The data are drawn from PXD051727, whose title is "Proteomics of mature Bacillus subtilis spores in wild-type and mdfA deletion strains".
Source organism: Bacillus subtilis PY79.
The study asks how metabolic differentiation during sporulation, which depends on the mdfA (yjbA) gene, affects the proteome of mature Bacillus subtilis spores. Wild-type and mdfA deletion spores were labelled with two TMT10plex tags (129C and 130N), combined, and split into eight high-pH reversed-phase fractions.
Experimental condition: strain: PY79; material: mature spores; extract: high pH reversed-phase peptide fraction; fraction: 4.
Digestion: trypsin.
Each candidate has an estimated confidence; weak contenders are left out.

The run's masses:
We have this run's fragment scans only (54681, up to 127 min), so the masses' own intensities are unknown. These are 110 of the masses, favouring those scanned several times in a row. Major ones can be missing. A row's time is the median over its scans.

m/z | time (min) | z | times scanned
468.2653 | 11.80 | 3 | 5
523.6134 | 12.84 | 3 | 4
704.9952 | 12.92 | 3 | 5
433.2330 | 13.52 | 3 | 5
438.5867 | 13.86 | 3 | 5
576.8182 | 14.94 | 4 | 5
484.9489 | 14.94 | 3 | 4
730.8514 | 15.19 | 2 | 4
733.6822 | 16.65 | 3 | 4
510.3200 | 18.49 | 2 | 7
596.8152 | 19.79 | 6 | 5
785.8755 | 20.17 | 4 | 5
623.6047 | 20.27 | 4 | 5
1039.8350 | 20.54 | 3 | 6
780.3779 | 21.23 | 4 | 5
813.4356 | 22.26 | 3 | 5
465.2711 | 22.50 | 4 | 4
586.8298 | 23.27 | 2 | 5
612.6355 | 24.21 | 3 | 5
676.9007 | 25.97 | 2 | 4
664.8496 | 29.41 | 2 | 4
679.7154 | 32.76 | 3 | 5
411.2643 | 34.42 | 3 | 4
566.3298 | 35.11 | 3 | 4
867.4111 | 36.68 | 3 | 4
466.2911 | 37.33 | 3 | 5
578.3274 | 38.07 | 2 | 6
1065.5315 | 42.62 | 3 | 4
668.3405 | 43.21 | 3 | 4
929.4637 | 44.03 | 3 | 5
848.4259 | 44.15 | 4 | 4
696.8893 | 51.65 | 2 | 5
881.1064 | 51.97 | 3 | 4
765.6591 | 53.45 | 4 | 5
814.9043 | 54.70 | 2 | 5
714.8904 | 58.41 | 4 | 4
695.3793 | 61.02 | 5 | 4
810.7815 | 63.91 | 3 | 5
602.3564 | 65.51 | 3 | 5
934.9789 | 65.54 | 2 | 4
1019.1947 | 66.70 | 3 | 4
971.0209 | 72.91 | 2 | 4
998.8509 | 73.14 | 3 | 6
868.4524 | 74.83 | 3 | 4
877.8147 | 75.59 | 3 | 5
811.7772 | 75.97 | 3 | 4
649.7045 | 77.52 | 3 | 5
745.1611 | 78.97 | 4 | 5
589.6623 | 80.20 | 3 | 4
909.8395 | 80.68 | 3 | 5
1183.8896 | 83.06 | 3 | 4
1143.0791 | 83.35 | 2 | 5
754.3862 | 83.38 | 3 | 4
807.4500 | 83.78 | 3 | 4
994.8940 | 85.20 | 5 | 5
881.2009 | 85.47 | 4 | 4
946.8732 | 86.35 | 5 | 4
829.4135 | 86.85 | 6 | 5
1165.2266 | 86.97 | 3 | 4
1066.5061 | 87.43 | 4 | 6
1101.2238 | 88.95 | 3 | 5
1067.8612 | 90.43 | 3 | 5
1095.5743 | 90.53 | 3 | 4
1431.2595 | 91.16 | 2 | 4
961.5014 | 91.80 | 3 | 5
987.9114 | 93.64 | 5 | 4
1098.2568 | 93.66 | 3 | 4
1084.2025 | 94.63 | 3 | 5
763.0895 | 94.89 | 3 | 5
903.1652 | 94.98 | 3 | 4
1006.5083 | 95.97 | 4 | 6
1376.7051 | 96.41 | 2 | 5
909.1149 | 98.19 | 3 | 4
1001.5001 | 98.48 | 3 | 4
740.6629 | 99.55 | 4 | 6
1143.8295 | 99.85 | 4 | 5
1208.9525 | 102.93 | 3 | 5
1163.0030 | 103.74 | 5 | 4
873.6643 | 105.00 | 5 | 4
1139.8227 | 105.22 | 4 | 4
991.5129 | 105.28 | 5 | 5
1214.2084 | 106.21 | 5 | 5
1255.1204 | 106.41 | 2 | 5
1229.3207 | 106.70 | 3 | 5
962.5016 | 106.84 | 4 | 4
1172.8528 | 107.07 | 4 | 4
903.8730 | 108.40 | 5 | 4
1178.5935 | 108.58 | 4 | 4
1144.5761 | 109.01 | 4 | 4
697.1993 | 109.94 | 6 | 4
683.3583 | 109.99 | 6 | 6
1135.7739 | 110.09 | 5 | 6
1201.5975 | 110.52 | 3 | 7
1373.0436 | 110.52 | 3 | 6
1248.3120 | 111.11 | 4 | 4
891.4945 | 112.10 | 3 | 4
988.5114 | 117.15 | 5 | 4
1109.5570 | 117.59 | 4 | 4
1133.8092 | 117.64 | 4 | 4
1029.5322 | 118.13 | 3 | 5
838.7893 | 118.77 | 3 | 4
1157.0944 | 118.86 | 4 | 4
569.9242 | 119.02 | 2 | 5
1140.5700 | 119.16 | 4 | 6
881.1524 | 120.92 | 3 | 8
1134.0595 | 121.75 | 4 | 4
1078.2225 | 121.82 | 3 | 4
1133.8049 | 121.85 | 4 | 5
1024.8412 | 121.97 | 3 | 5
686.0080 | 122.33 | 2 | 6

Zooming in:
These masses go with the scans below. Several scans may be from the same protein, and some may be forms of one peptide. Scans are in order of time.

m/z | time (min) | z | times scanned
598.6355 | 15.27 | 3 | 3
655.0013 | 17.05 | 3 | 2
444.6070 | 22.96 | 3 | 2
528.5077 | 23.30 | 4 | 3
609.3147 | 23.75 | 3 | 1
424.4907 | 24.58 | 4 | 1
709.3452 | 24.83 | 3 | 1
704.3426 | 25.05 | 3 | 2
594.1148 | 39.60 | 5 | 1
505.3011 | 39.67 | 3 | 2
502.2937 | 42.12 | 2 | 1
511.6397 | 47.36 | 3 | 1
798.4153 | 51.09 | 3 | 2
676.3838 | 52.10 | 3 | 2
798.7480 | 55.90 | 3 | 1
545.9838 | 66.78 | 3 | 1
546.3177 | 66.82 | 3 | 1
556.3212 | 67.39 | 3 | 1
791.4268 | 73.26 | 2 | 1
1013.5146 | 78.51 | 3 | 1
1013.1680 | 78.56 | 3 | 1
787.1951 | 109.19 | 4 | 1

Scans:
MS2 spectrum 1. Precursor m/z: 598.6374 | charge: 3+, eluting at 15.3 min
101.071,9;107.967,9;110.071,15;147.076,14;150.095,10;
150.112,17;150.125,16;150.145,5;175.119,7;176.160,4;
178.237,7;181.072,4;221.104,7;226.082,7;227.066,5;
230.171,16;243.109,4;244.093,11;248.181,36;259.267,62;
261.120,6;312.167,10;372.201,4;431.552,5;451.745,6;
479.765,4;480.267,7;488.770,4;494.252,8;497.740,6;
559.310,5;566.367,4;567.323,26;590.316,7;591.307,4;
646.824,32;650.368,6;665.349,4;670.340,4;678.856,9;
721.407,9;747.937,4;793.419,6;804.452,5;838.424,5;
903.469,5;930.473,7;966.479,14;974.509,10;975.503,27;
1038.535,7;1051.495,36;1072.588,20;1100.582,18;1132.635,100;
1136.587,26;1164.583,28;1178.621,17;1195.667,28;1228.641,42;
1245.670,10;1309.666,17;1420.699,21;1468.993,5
Sequence: [TMT6plex]-M[Oxidation]HNTQHGLQQLNQ
Confidence: 98%
Runners-up: none close
Marked peaks: 147.076 y1 | 261.120 y2 | 497.740 b6++ | 1051.495 b7 | 1164.583 b8 | 646.824 b9++ | 1420.699 b10 | 243.109 y2-H2O | 244.093 y2-NH3 | 793.419 b5-CH4SO | 930.473 b6-CH4SO | 1100.582 b8-CH4SO | 1228.641 b9-CH4SO | 1136.587 a8 | 101.071 immonium Q | 110.071 immonium H | 230.171 tag ion

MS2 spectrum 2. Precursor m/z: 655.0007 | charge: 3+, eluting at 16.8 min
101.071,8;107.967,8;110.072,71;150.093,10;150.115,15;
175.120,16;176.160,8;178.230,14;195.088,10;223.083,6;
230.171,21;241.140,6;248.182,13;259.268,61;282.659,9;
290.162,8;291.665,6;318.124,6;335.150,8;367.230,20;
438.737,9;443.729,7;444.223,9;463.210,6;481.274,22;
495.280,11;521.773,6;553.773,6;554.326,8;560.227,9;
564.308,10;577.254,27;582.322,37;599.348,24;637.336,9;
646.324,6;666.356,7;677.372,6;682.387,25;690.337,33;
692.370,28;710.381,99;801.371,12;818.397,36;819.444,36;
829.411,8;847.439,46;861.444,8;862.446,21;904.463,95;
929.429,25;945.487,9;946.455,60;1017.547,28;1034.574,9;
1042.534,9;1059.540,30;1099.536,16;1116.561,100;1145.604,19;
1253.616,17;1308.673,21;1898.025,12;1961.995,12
Sequence: [TMT6plex]-HNTQHGLQQLNQC[Carbamidomethyl]R
Confidence: 99%
Runners-up: none close
Marked peaks: 175.120 y1 | 335.150 y2 | 463.210 y3 | 577.254 y4 | 690.337 y5 | 818.397 y6 | 946.455 y7 | 1059.540 y8 | 1116.561 y9 | 1253.616 y10 | 367.230 b1 | 481.274 b2 | 241.140 b2++ | 582.322 b3 | 291.665 b3++ | 710.381 b4 | 847.439 b5 | 904.463 b6 | 1017.547 b7 | 1145.604 b8 | 637.336 b9++ | 318.124 y2-NH3 | 560.227 y4-NH3 | 801.371 y6-NH3 | 929.429 y7-NH3 | 1099.536 y9-NH3 | 564.308 b3-H2O | 282.659 b3-H2O++ | 692.370 b4-H2O | 443.729 b6-H2O++ | 444.223 b6-NH3++ | 554.326 a3 | 682.387 a4 | 819.444 a5 | 195.088 HG internal | 101.071 immonium Q | 110.072 immonium H | 230.171 tag ion

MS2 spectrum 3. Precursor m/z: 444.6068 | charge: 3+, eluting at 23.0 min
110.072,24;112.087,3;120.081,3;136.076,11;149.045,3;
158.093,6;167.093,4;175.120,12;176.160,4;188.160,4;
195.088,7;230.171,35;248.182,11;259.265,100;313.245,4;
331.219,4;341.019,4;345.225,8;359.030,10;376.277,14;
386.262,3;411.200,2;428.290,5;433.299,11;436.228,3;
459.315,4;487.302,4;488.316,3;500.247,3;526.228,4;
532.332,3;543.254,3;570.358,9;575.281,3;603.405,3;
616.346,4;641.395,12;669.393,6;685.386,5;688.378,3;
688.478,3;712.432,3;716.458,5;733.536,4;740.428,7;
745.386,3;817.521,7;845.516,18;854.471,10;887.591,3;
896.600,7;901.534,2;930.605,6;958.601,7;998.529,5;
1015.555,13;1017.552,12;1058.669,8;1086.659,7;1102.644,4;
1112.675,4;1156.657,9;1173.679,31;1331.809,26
Sequence: [TMT6plex]-K[TMT6plex]EELQAR
Confidence: 90%
Runners-up: none close
Marked peaks: 175.120 y1 | 487.302 y4 | 616.346 y5 | 745.386 y6 | 845.516 b3 | 958.601 b4 | 1086.659 b5 | 158.093 y1-NH3 | 688.478 a2 | 817.521 a3 | 930.605 a4 | 1058.669 a5 | 1331.809 precursor | 112.087 immonium R-NH3 | 230.171 tag ion

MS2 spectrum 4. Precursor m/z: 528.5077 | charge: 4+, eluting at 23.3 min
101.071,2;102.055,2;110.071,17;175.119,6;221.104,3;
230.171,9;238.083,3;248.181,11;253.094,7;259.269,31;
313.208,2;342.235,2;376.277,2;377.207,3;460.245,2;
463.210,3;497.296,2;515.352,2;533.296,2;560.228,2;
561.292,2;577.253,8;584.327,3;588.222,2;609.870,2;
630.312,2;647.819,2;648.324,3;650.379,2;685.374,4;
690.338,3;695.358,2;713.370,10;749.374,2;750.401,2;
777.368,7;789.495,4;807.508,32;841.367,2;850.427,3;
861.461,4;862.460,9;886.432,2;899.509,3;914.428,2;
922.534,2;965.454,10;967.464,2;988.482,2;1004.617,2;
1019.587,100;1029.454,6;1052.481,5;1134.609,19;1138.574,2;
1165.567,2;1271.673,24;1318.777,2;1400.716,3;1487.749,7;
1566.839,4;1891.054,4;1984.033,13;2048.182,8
Compared with scan 2, the neutral mass is about 148.02 Da heavier. The peaks in common include that scan's y1, y3, y4 and y5. Shifted by that mass: scan 2's b6 to 1052.481 (b7 here), b7 to 1165.567 (b8 here).
Sequence: [TMT6plex]-M[Oxidation]HN[Deamidated]TQHGLQQLNQC[Carbamidomethyl]R
Confidence: 70%
Runners-up: [TMT6plex]-M[Oxidation]HNTQ[Deamidated]HGLQQLNQC[Carbamidomethyl]R 15%
Marked peaks, assuming the first: 175.119 y1 | 463.210 y3 | 577.253 y4 | 690.338 y5 | 377.207 b1 | 1052.481 b7 | 1165.567 b8 | 560.228 y4-NH3 | 841.367 b5-NH3 | 988.482 b7-CH4SO | 101.071 immonium Q | 110.071 immonium H | 230.171 tag ion

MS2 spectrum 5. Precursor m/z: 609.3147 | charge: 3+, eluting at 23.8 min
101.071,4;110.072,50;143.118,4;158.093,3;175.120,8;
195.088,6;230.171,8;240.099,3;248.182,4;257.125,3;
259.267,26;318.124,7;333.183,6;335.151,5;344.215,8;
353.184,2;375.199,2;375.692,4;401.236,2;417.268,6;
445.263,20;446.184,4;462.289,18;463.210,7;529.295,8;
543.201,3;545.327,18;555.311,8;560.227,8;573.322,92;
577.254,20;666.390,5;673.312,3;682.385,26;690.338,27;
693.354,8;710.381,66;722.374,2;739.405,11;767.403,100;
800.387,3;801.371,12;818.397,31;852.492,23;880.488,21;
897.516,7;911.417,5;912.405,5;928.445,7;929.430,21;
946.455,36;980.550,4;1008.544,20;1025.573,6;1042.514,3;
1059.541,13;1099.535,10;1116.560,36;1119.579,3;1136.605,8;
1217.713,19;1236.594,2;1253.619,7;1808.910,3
Compared with scan 2, this peptide measures about 137.06 Da lighter. The peaks in common include that scan's y3, y4, y5, y6, y7, y8, y9 and y10. Shifted by that mass: that scan's b2 to 344.215 (b1 here), b3 to 445.263 (b2 here), b4 to 573.322 (b3 here), b5 to 710.381 (b4 here), b6 to 767.403 (b5 here).
Sequence: [TMT6plex]-NTQHGLQQLNQC[Carbamidomethyl]R
Confidence: 99%
Runners-up: none close
Marked peaks: 175.120 y1 | 335.151 y2 | 463.210 y3 | 577.254 y4 | 690.338 y5 | 818.397 y6 | 946.455 y7 | 1059.541 y8 | 1116.560 y9 | 1253.619 y10 | 344.215 b1 | 445.263 b2 | 573.322 b3 | 710.381 b4 | 767.403 b5 | 880.488 b6 | 1008.544 b7 | 1136.605 b8 | 158.093 y1-NH3 | 318.124 y2-NH3 | 446.184 y3-NH3 | 560.227 y4-NH3 | 673.312 y5-NH3 | 801.371 y6-NH3 | 929.430 y7-NH3 | 1042.514 y8-NH3 | 1099.535 y9-NH3 | 1236.594 y10-NH3 | 555.311 b3-H2O | 693.354 b4-NH3 | 375.199 b5-H2O++ | 375.692 b5-NH3++ | 1119.579 b8-NH3 | 417.268 a2 | 545.327 a3 | 682.385 a4 | 739.405 a5 | 852.492 a6 | 980.550 a7 | 195.088 HG internal | 257.125 QQ internal | 101.071 immonium Q | 110.072 immonium H | 230.171 tag ion

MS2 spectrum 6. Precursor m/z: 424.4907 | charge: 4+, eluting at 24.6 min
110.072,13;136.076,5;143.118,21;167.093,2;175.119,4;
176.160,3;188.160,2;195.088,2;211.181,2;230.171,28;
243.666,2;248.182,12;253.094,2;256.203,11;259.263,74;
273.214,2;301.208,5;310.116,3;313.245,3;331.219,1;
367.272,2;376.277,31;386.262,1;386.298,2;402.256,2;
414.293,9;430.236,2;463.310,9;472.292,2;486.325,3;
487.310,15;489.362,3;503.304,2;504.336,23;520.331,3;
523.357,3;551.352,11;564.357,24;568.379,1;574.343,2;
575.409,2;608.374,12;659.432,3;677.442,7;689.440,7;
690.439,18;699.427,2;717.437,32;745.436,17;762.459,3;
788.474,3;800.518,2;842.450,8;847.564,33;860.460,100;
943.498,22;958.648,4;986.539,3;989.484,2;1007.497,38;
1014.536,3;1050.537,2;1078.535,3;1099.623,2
Sequence: [TMT6plex]-ALHGHDM[Oxidation]AIQK[TMT6plex]
Confidence: 99%
Runners-up: none close
Marked peaks: 376.277 y1 | 504.336 y2 | 301.208 b1 | 414.293 b2 | 551.352 b3 | 608.374 b4 | 745.436 b5 | 860.460 b6 | 1007.497 b7 | 1078.535 b8 | 486.325 y2-H2O | 487.310 y2-NH3 | 842.450 b6-H2O | 943.498 b7-CH4SO | 989.484 b7-H2O | 1014.536 b8-CH4SO | 273.214 a1 | 386.298 a2 | 523.357 a3 | 717.437 a5 | 1050.537 a8 | 167.093 HG-CO internal | 195.088 HG internal | 253.094 HD internal | 310.116 GHD internal | 110.072 immonium H | 230.171 tag ion

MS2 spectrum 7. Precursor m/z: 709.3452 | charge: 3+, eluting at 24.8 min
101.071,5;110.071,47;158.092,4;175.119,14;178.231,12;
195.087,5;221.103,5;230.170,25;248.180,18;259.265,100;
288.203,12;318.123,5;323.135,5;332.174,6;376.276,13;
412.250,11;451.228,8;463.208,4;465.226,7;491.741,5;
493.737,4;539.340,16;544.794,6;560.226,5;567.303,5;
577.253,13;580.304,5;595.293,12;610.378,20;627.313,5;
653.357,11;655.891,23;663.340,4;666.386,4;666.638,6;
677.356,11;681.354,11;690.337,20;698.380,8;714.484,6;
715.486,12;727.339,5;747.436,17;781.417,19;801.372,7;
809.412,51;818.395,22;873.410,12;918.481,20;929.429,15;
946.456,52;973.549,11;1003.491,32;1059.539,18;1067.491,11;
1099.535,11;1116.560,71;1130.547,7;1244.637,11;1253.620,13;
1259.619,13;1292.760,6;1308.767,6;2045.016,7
Compared with scan 2, the neutral mass is about 163.03 Da heavier. The peaks in common include that scan's y3, y4, y5, y6, y7, y8, y9 and y10. Shifted by that mass: that scan's b4 to 873.410 (b5 here), b6 to 1067.491 (b7 here).
Sequence: [TMT6plex]-M[Oxidation]H[Oxidation]NTQHGLQQLNQC[Carbamidomethyl]R
Confidence: 70%
Runners-up: none close
Marked peaks: 175.119 y1 | 463.208 y3 | 577.253 y4 | 690.337 y5 | 818.395 y6 | 946.456 y7 | 1059.539 y8 | 1116.560 y9 | 1253.620 y10 | 627.313 y10++ | 873.410 b5 | 1067.491 b7 | 158.092 y1-NH3 | 318.123 y2-NH3 | 560.226 y4-NH3 | 801.372 y6-NH3 | 929.429 y7-NH3 | 1099.535 y9-NH3 | 580.304 b3-CH4SO | 681.354 b4-CH4SO | 727.339 b4-H2O | 809.412 b5-CH4SO | 1003.491 b7-CH4SO | 1244.637 b9-CH4SO | 101.071 immonium Q | 110.071 immonium H | 230.170 tag ion

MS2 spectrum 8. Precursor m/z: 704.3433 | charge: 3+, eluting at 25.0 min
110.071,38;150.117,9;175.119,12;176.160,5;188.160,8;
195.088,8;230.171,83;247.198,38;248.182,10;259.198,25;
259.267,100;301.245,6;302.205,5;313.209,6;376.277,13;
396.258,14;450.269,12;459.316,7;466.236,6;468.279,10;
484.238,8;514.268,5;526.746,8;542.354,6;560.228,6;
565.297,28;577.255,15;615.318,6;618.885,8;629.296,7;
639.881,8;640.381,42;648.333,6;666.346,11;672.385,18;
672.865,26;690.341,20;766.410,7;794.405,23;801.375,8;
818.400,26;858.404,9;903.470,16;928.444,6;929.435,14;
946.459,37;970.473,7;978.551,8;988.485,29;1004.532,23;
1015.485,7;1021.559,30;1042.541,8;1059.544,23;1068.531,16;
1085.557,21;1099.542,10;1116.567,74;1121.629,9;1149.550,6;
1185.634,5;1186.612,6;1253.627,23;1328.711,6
Compared with scan 2, the neutral mass is about 148.03 Da heavier. Shared peaks include that scan's y1, y4, y5, y6, y7, y8, y9 and y10. Shifted by that mass: that scan's b2 to 629.296 (b3 here), b4 to 858.404 (b5 here).
Sequence: [TMT6plex]-M[Oxidation]HN[Deamidated]TQHGLQQLNQC[Carbamidomethyl]R
Confidence: 98%
Runners-up: none close
Marked peaks: 175.119 y1 | 577.255 y4 | 690.341 y5 | 818.400 y6 | 946.459 y7 | 1059.544 y8 | 1116.567 y9 | 1253.627 y10 | 514.268 b2 | 629.296 b3 | 858.404 b5 | 526.746 b7++ | 560.228 y4-NH3 | 801.375 y6-NH3 | 929.435 y7-NH3 | 1099.542 y9-NH3 | 450.269 b2-CH4SO | 565.297 b3-CH4SO | 666.346 b4-CH4SO | 794.405 b5-CH4SO | 988.485 b7-CH4SO | 110.071 immonium H | 230.171 tag ion

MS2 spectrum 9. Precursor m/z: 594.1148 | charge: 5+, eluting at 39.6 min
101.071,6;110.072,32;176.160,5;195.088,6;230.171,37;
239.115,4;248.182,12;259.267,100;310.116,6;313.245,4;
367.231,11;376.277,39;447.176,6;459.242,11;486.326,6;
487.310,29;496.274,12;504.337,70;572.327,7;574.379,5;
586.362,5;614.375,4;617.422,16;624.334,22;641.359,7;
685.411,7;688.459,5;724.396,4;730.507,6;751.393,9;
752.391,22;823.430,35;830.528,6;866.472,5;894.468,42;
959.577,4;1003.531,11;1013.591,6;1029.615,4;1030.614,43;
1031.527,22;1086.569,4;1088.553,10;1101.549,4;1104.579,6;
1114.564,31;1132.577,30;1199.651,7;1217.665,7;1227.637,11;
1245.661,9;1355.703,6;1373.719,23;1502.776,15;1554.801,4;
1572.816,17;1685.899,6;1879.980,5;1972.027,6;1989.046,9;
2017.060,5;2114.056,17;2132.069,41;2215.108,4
Against scan 6, the neutral mass is about 1271.60 Da heavier. Recurring here: that scan's y1 and y2. Shifted by that mass: scan 6's b1 to 1572.816 (b12 here), b2 to 1685.899 (b13 here), b4 to 1879.980 (b15 here), b6 to 2132.069 (b17 here).
Sequence: [TMT6plex]-HEQQAAHTIQQALHGHDM[Oxidation]AIQK[TMT6plex]
Confidence: 99%
Runners-up: none close
Marked peaks: 376.277 y1 | 504.337 y2 | 617.422 y3 | 688.459 y4 | 367.231 b1 | 496.274 b2 | 624.334 b3 | 752.391 b4 | 823.430 b5 | 894.468 b6 | 1031.527 b7 | 1132.577 b8 | 1245.661 b9 | 1373.719 b10 | 751.393 b11++ | 1572.816 b12 | 1685.899 b13 | 1879.980 b15 | 2132.069 b17 | 486.326 y2-H2O | 487.310 y2-NH3 | 724.396 y11-H2O++ | 1114.564 b8-H2O | 1355.703 b10-H2O | 1554.801 b12-H2O | 2114.056 b17-H2O | 2215.108 b18-CH4SO | 866.472 a6 | 1003.531 a7 | 1104.579 a8 | 1217.665 a9 | 195.088 HG internal | 239.115 HT internal | 310.116 GHD internal | 447.176 HGHD internal | 101.071 immonium Q | 110.072 immonium H | 230.171 tag ion

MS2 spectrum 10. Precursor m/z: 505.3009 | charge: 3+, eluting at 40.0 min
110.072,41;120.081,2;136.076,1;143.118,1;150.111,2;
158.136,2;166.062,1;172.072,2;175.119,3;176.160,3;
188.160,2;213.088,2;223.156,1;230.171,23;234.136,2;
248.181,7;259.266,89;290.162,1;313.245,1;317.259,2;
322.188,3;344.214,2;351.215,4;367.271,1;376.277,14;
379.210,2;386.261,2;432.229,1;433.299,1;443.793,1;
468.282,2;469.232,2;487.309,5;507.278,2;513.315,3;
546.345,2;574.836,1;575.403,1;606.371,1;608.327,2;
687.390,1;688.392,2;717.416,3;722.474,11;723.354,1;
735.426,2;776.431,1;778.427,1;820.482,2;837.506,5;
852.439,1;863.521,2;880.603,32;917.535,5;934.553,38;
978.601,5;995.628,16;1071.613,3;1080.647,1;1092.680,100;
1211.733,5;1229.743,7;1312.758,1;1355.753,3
Sequence: none found

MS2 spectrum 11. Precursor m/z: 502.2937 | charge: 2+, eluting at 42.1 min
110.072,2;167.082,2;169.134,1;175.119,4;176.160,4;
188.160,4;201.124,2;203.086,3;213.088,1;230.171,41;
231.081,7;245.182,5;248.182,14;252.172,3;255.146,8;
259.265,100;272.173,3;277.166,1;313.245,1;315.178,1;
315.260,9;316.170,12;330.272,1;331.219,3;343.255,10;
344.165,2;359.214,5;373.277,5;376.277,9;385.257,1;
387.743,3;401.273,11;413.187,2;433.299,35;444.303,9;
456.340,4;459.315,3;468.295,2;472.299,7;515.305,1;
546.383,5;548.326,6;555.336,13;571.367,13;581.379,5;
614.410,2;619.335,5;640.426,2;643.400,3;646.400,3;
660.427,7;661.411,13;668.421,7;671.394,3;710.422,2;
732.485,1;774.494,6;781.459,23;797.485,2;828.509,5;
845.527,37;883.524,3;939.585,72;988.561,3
Sequence: [Acetyl]-MGIINGK[TMT6plex]
Confidence: 85%
Runners-up: none close
Marked peaks: 376.277 y1 | 433.299 y2 | 660.427 y4 | 231.081 b2 | 344.165 b3 | 643.400 y4-NH3 | 203.086 a2 | 316.170 a3 | 230.171 tag ion

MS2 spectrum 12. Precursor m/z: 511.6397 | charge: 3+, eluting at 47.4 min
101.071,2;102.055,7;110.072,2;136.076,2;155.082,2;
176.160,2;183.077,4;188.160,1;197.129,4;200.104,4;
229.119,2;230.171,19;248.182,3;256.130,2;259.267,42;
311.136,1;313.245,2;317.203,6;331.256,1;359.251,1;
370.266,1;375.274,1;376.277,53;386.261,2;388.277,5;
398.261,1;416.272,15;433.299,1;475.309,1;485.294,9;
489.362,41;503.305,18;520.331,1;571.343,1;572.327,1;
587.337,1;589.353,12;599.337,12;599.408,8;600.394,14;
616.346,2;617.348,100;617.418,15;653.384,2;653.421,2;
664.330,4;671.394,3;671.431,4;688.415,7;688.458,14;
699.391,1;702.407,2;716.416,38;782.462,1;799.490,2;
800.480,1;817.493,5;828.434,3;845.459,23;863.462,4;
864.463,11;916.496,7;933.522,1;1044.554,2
Sequence: [TMT6plex]-SVSNVEAQLK[TMT6plex]
Confidence: 99%
Runners-up: none close
Marked peaks: 376.277 y1 | 489.362 y2 | 617.418 y3 | 688.458 y4 | 817.493 y5 | 317.203 b1 | 416.272 b2 | 503.305 b3 | 617.348 b4 | 716.416 b5 | 845.459 b6 | 916.496 b7 | 1044.554 b8 | 359.251 y1-NH3 | 599.408 y3-H2O | 600.394 y3-NH3 | 671.431 y4-NH3 | 799.490 y5-H2O | 800.480 y5-NH3 | 398.261 b2-H2O | 485.294 b3-H2O | 599.337 b4-H2O | 699.391 b5-NH3 | 828.434 b6-NH3 | 388.277 a2 | 475.309 a3 | 589.353 a4 | 200.104 AQ internal | 229.119 VE internal | 101.071 immonium Q | 102.055 immonium E | 230.171 tag ion

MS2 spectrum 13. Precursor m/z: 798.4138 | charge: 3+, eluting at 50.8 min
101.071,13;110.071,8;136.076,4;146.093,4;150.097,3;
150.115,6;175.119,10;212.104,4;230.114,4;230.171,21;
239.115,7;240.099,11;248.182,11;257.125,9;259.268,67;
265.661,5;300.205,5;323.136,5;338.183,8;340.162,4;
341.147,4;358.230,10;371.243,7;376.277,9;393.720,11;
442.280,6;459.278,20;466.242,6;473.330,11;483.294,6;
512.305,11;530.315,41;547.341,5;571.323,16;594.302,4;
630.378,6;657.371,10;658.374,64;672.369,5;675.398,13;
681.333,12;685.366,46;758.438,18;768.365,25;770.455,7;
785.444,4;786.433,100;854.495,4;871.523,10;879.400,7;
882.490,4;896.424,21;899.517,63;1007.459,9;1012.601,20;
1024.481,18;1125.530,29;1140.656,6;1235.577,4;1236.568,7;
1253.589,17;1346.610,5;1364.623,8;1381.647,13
Sequence: [TMT6plex]-QTAQQLIQQTQQSSQQYR
Confidence: 99%
Runners-up: none close
Marked peaks: 175.119 y1 | 338.183 y2 | 466.242 y3 | 594.302 y4 | 681.333 y5 | 768.365 y6 | 896.424 y7 | 1024.481 y8 | 1125.530 y9 | 1253.589 y10 | 1381.647 y11 | 358.230 b1 | 459.278 b2 | 530.315 b3 | 658.374 b4 | 786.433 b5 | 899.517 b6 | 1012.601 b7 | 1140.656 b8 | 879.400 y7-NH3 | 1007.459 y8-NH3 | 1235.577 y10-H2O | 1236.568 y10-NH3 | 1364.623 y11-NH3 | 512.305 b3-H2O | 882.490 b6-NH3 | 630.378 a4 | 758.438 a5 | 871.523 a6 | 212.104 QT-H2O internal | 230.114 QT internal | 257.125 QQ internal | 483.294 QQLI internal | 101.071 immonium Q | 136.076 immonium Y | 230.171 tag ion

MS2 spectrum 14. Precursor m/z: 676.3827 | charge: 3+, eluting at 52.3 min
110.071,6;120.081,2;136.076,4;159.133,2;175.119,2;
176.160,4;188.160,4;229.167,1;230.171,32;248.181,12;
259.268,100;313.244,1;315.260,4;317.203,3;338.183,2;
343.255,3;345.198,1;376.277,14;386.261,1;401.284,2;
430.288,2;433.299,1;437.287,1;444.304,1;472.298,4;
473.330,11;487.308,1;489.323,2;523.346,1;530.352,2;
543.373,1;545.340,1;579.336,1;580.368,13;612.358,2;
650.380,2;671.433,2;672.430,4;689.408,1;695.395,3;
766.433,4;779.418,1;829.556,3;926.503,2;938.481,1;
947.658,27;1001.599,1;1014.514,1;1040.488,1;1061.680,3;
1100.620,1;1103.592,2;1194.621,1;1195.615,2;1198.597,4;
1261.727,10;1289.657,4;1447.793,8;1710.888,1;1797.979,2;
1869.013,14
Sequence: [TMT6plex]-LEK[TMT6plex]PYGDAN[Deamidated]GFK[TMT6plex]
Confidence: 99%
Runners-up: none close
Marked peaks: 376.277 y1 | 523.346 y2 | 580.368 y3 | 695.395 y4 | 766.433 y5 | 938.481 y7 | 1198.597 y9 | 343.255 b1 | 472.298 b2 | 829.556 b3 | 545.340 b5++ | 1261.727 b7 | 1447.793 b9 | 315.260 a1 | 444.304 a2 | 120.081 immonium F | 136.076 immonium Y | 230.171 tag ion

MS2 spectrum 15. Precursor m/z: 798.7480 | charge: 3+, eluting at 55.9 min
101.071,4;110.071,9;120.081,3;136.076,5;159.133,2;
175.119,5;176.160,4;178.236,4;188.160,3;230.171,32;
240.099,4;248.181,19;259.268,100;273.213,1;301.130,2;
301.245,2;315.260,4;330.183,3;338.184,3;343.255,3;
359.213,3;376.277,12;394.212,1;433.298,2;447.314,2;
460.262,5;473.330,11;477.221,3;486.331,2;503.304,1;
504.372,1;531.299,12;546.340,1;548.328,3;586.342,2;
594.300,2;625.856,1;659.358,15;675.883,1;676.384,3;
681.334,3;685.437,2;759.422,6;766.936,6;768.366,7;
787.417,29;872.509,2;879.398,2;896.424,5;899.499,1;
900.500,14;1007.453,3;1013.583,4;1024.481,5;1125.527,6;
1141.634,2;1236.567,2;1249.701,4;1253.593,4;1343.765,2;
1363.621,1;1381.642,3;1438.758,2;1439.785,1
Relative to scan 13, the neutral mass is about 1.00 Da heavier. The peaks in common include that scan's y4, y5, y6, y7, y8, y9, y10 and y11. Shifted by that mass: that scan's b6 to 900.500, b7 to 1013.583, b8 to 1141.634.
Sequence: [TMT6plex]-Q[Deamidated]TAQQLIQQTQQSSQQYR
Confidence: 99%
Runners-up: none close
Marked peaks: 175.119 y1 | 338.184 y2 | 594.300 y4 | 681.334 y5 | 768.366 y6 | 896.424 y7 | 1024.481 y8 | 1125.527 y9 | 1253.593 y10 | 1381.642 y11 | 359.213 b1 | 460.262 b2 | 531.299 b3 | 659.358 b4 | 787.417 b5 | 900.500 b6 | 1013.583 b7 | 1141.634 b8 | 879.398 y7-NH3 | 1007.453 y8-NH3 | 1236.567 y10-NH3 | 503.304 a3 | 759.422 a5 | 872.509 a6 | 101.071 immonium Q | 136.076 immonium Y | 230.171 tag ion

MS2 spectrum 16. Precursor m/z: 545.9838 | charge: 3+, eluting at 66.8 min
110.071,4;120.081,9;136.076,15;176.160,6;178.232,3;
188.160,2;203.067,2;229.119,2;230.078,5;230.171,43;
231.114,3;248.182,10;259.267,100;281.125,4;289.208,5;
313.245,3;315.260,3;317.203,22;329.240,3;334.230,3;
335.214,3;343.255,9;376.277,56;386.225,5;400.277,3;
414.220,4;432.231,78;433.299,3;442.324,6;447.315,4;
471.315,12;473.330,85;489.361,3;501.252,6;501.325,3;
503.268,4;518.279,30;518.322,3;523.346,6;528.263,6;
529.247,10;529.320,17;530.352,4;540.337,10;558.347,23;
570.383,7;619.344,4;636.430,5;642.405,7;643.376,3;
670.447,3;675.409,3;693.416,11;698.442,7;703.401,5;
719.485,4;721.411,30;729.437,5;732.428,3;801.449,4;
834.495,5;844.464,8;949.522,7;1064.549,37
Sequence: [TMT6plex]-LQSYIDDVPK[TMT6plex]
Confidence: 99%
Runners-up: none close
Marked peaks: 376.277 y1 | 473.330 y2 | 343.255 b1 | 471.315 b2 | 558.347 b3 | 721.411 b4 | 834.495 b5 | 949.522 b6 | 1064.549 b7 | 335.214 y4-H2O++ | 540.337 b3-H2O | 703.401 b4-H2O | 315.260 a1 | 530.352 a3 | 693.416 a4 | 136.076 immonium Y | 230.171 tag ion

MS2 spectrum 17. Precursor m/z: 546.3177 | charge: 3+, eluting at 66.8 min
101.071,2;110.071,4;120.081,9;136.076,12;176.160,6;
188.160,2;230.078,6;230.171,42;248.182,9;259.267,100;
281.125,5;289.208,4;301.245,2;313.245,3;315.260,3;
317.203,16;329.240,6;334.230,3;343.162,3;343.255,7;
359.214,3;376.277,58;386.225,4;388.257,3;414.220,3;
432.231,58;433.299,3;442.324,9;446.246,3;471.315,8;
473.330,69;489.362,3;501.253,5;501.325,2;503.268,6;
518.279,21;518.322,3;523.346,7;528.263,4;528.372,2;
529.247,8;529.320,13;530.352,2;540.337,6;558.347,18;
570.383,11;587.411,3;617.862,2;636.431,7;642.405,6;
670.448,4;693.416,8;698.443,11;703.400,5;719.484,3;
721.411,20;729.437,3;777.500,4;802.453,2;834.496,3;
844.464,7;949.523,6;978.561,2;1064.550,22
Sequence: [TMT6plex]-LQSYIDDVPK[TMT6plex] selected as M+1
Confidence: 99%
Runners-up: none close
Marked peaks: 376.277 y1 | 473.330 y2 | 802.453 y5 | 343.255 b1 | 471.315 b2 | 558.347 b3 | 721.411 b4 | 834.496 b5 | 949.523 b6 | 1064.550 b7 | 540.337 b3-H2O | 703.400 b4-H2O | 315.260 a1 | 530.352 a3 | 693.416 a4 | 101.071 immonium Q | 136.076 immonium Y | 230.171 tag ion

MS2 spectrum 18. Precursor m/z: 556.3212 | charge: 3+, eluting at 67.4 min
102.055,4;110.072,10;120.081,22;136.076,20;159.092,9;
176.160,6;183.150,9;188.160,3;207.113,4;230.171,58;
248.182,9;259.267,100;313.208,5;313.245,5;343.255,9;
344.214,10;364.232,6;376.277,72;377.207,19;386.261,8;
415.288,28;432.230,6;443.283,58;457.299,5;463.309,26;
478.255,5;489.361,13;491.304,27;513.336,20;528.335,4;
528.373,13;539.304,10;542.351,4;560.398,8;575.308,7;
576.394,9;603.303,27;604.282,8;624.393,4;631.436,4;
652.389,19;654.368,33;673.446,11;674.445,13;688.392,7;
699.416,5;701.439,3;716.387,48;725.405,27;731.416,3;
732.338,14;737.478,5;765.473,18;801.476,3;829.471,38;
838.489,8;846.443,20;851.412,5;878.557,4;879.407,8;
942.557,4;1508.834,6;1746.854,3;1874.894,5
Sequence: [TMT6plex]-M[Oxidation]PELIIAYDK[TMT6plex]
Confidence: 99%
Runners-up: none close
Marked peaks: 376.277 y1 | 491.304 y2 | 654.368 y3 | 725.405 y4 | 838.489 y5 | 377.207 b1 | 603.303 b3 | 716.387 b4 | 829.471 b5 | 942.557 b6 | 539.304 b3-CH4SO | 652.389 b4-CH4SO | 765.473 b5-CH4SO | 878.557 b6-CH4SO | 575.308 a3 | 688.392 a4 | 801.476 a5 | 102.055 immonium E | 136.076 immonium Y | 230.171 tag ion

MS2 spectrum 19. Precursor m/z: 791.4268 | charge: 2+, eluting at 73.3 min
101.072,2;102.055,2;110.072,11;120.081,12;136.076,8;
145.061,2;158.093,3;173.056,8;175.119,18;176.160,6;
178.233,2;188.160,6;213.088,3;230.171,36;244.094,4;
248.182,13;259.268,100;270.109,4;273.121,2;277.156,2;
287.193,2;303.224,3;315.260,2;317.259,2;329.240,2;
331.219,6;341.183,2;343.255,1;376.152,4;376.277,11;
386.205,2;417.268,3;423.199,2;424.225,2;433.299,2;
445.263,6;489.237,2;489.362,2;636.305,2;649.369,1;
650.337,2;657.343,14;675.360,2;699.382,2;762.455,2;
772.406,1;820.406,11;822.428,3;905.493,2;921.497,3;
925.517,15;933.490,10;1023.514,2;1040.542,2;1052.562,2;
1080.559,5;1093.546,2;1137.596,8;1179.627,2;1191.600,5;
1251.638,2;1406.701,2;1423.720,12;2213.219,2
Sequence: [TMT6plex]-TNPDYLFVIDR
Confidence: 99%
Runners-up: none close
Marked peaks: 175.119 y1 | 649.369 y5 | 762.455 y6 | 925.517 y7 | 1040.542 y8 | 1137.596 y9 | 1251.638 y10 | 331.219 b1 | 445.263 b2 | 657.343 b4 | 820.406 b5 | 933.490 b6 | 1080.559 b7 | 1179.627 b8 | 158.093 y1-NH3 | 273.121 y2-NH3 | 386.205 y3-NH3 | 1023.514 y8-NH3 | 303.224 a1 | 417.268 a2 | 905.493 a6 | 1052.562 a7 | 376.152 PDY internal | 424.225 YLF internal | 489.237 PDYL internal | 636.305 PDYLF internal | 120.081 immonium F | 136.076 immonium Y | 230.171 tag ion

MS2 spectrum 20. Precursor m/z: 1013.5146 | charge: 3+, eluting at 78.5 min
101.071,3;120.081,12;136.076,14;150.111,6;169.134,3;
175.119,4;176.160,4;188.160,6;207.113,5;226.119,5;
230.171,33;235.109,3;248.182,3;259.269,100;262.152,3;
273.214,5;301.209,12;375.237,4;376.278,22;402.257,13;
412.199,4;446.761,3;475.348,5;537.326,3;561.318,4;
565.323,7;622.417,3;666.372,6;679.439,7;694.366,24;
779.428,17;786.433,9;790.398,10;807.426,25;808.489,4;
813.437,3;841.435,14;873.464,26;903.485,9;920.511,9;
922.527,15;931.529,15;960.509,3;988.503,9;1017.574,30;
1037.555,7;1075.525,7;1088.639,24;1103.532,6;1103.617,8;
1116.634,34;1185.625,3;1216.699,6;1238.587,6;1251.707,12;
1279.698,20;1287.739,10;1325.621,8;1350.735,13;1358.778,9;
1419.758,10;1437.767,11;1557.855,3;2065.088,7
Sequence: [TMT6plex]-YREEIPVYASFQSYSDSPQWISR selected as M+1
Confidence: 90%
Runners-up: none close
Marked peaks: 175.119 y1 | 262.152 y2 | 375.237 y3 | 561.318 y4 | 786.433 y6 | 873.464 y7 | 1075.525 y9 | 1238.587 y10 | 1325.621 y11 | 807.426 b4 | 920.511 b5 | 1116.634 b7 | 1279.698 b8 | 1350.735 b9 | 1437.767 b10 | 790.398 b4-NH3 | 903.485 b5-NH3 | 1419.758 b10-H2O | 779.428 a4 | 1088.639 a7 | 1251.707 a8 | 412.199 PQW internal | 101.071 immonium Q | 120.081 immonium F | 136.076 immonium Y | 230.171 tag ion

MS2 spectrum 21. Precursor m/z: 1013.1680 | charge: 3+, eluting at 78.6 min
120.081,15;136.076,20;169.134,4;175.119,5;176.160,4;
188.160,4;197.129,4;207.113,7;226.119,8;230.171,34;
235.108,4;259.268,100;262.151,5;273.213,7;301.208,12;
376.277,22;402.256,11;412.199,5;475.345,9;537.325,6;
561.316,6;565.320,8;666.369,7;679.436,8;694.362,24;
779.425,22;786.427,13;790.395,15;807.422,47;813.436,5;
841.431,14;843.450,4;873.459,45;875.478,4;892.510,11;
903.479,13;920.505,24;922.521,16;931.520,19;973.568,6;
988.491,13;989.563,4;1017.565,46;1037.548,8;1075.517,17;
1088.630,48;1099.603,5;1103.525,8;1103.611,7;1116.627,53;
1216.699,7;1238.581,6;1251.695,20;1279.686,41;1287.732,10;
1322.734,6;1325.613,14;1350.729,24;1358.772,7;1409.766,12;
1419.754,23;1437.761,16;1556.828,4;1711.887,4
Sequence: [TMT6plex]-YREEIPVYASFQSYSDSPQWISR
Confidence: 99%
Runners-up: none close
Marked peaks: 175.119 y1 | 262.151 y2 | 561.316 y4 | 786.427 y6 | 873.459 y7 | 988.491 y8 | 1075.517 y9 | 1238.581 y10 | 1325.613 y11 | 807.422 b4 | 920.505 b5 | 1017.565 b6 | 1116.627 b7 | 1279.686 b8 | 1350.729 b9 | 1437.761 b10 | 790.395 b4-NH3 | 903.479 b5-NH3 | 1099.603 b7-NH3 | 1419.754 b10-H2O | 779.425 a4 | 892.510 a5 | 989.563 a6 | 1088.630 a7 | 1251.695 a8 | 1322.734 a9 | 1409.766 a10 | 169.134 PV-CO internal | 197.129 PV internal | 207.113 YA-CO internal | 226.119 PQ internal | 235.108 YA internal | 412.199 PQW internal | 120.081 immonium F | 136.076 immonium Y | 230.171 tag ion

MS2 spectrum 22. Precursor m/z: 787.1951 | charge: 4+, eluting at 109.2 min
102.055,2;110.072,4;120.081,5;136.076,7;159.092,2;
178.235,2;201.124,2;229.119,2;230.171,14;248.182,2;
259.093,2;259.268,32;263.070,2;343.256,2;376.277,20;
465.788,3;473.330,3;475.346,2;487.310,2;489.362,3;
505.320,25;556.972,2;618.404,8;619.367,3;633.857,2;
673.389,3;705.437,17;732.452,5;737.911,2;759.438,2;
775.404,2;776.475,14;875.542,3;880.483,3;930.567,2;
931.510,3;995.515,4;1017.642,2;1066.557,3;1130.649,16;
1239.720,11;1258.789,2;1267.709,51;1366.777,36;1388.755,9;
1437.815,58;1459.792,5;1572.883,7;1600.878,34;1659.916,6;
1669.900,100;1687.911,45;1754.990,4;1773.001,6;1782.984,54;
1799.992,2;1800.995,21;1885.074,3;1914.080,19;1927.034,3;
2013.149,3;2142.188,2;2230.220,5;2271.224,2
Sequence: [TMT6plex]-DK[TMT6plex]LDAEHVAYSLLVEEVASIEK[TMT6plex]
Confidence: 99%
Runners-up: none close
Marked peaks: 376.277 y1 | 505.320 y2 | 618.404 y3 | 705.437 y4 | 776.475 y5 | 875.542 y6 | 673.389 y10++ | 930.567 b4 | 465.788 b4++ | 1130.649 b6 | 1267.709 b7 | 1366.777 b8 | 1437.815 b9 | 1600.878 b10 | 1687.911 b11 | 1800.995 b12 | 1914.080 b13 | 2013.149 b14 | 2142.188 b15 | 2271.224 b16 | 487.310 y2-H2O | 1669.900 b11-H2O | 1782.984 b12-H2O | 1239.720 a7 | 1572.883 a10 | 1659.916 a11 | 1773.001 a12 | 201.124 SL internal | 229.119 LD internal | 259.093 EE internal | 102.055 immonium E | 110.072 immonium H | 136.076 immonium Y | 230.171 tag ion

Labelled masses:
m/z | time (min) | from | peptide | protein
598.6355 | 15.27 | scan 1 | [TMT6plex]-M[Oxidation]HNTQHGLQQLNQ | yxeD
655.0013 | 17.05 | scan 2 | [TMT6plex]-HNTQHGLQQLNQC[Carbamidomethyl]R | yxeD
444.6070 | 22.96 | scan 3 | [TMT6plex]-K[TMT6plex]EELQAR | ezrA
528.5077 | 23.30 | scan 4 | [TMT6plex]-M[Oxidation]HN[Deamidated]TQHGLQQLNQC[Carbamidomethyl]R (site uncertain) | yxeD
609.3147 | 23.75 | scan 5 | [TMT6plex]-NTQHGLQQLNQC[Carbamidomethyl]R | yxeD
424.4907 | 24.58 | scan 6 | [TMT6plex]-ALHGHDM[Oxidation]AIQK[TMT6plex] | yxeD
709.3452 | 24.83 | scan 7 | [TMT6plex]-M[Oxidation]H[Oxidation]NTQHGLQQLNQC[Carbamidomethyl]R (uncertain) | yxeD, if the peptide is right
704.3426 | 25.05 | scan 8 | [TMT6plex]-M[Oxidation]HN[Deamidated]TQHGLQQLNQC[Carbamidomethyl]R | yxeD
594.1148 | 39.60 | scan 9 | [TMT6plex]-HEQQAAHTIQQALHGHDM[Oxidation]AIQK[TMT6plex] | yxeD
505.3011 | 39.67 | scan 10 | unknown | -
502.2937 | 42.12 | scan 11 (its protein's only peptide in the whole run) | [Acetyl]-MGIINGK[TMT6plex] | yoaI (rests on one peptide)
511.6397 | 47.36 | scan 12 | [TMT6plex]-SVSNVEAQLK[TMT6plex] | yitF
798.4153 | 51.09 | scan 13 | [TMT6plex]-QTAQQLIQQTQQSSQQYR | yxeD
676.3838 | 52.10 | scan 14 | [TMT6plex]-LEK[TMT6plex]PYGDAN[Deamidated]GFK[TMT6plex] | yitF
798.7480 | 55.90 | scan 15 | [TMT6plex]-Q[Deamidated]TAQQLIQQTQQSSQQYR | yxeD
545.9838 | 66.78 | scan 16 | [TMT6plex]-LQSYIDDVPK[TMT6plex] | ezrA
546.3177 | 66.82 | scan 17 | [TMT6plex]-LQSYIDDVPK[TMT6plex] selected as M+1 | ezrA
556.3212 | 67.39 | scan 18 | [TMT6plex]-M[Oxidation]PELIIAYDK[TMT6plex] | ezrA
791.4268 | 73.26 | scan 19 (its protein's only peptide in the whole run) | [TMT6plex]-TNPDYLFVIDR | yclQ (rests on one peptide)
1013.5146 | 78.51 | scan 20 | [TMT6plex]-YREEIPVYASFQSYSDSPQWISR selected as M+1 | yitF
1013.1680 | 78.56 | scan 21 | [TMT6plex]-YREEIPVYASFQSYSDSPQWISR | yitF
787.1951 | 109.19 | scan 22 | [TMT6plex]-DK[TMT6plex]LDAEHVAYSLLVEEVASIEK[TMT6plex] | ezrA

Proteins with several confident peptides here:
- Scans 1, 2, 4, 5, 6, 8, 9, 13 and 15: 7 peptides of Uncharacterized protein YxeD (yxeD, P54943). These scans cover residues 1-33 and 52-73 of its 117 residues. Scan 7 may belong here too.
- Scans 3, 16, 17, 18 and 22: 4 peptides of Septation ring formation regulator EzrA (ezrA, O34894). These scans cover residues 208-217, 311-320, 368-389 and 410-416 of its 562 residues.
- Scans 12, 14, 20 and 21: 3 peptides of Putative isomerase YitF (yitF, O06741). These scans cover residues 15-26 and 117-149 of its 371 residues.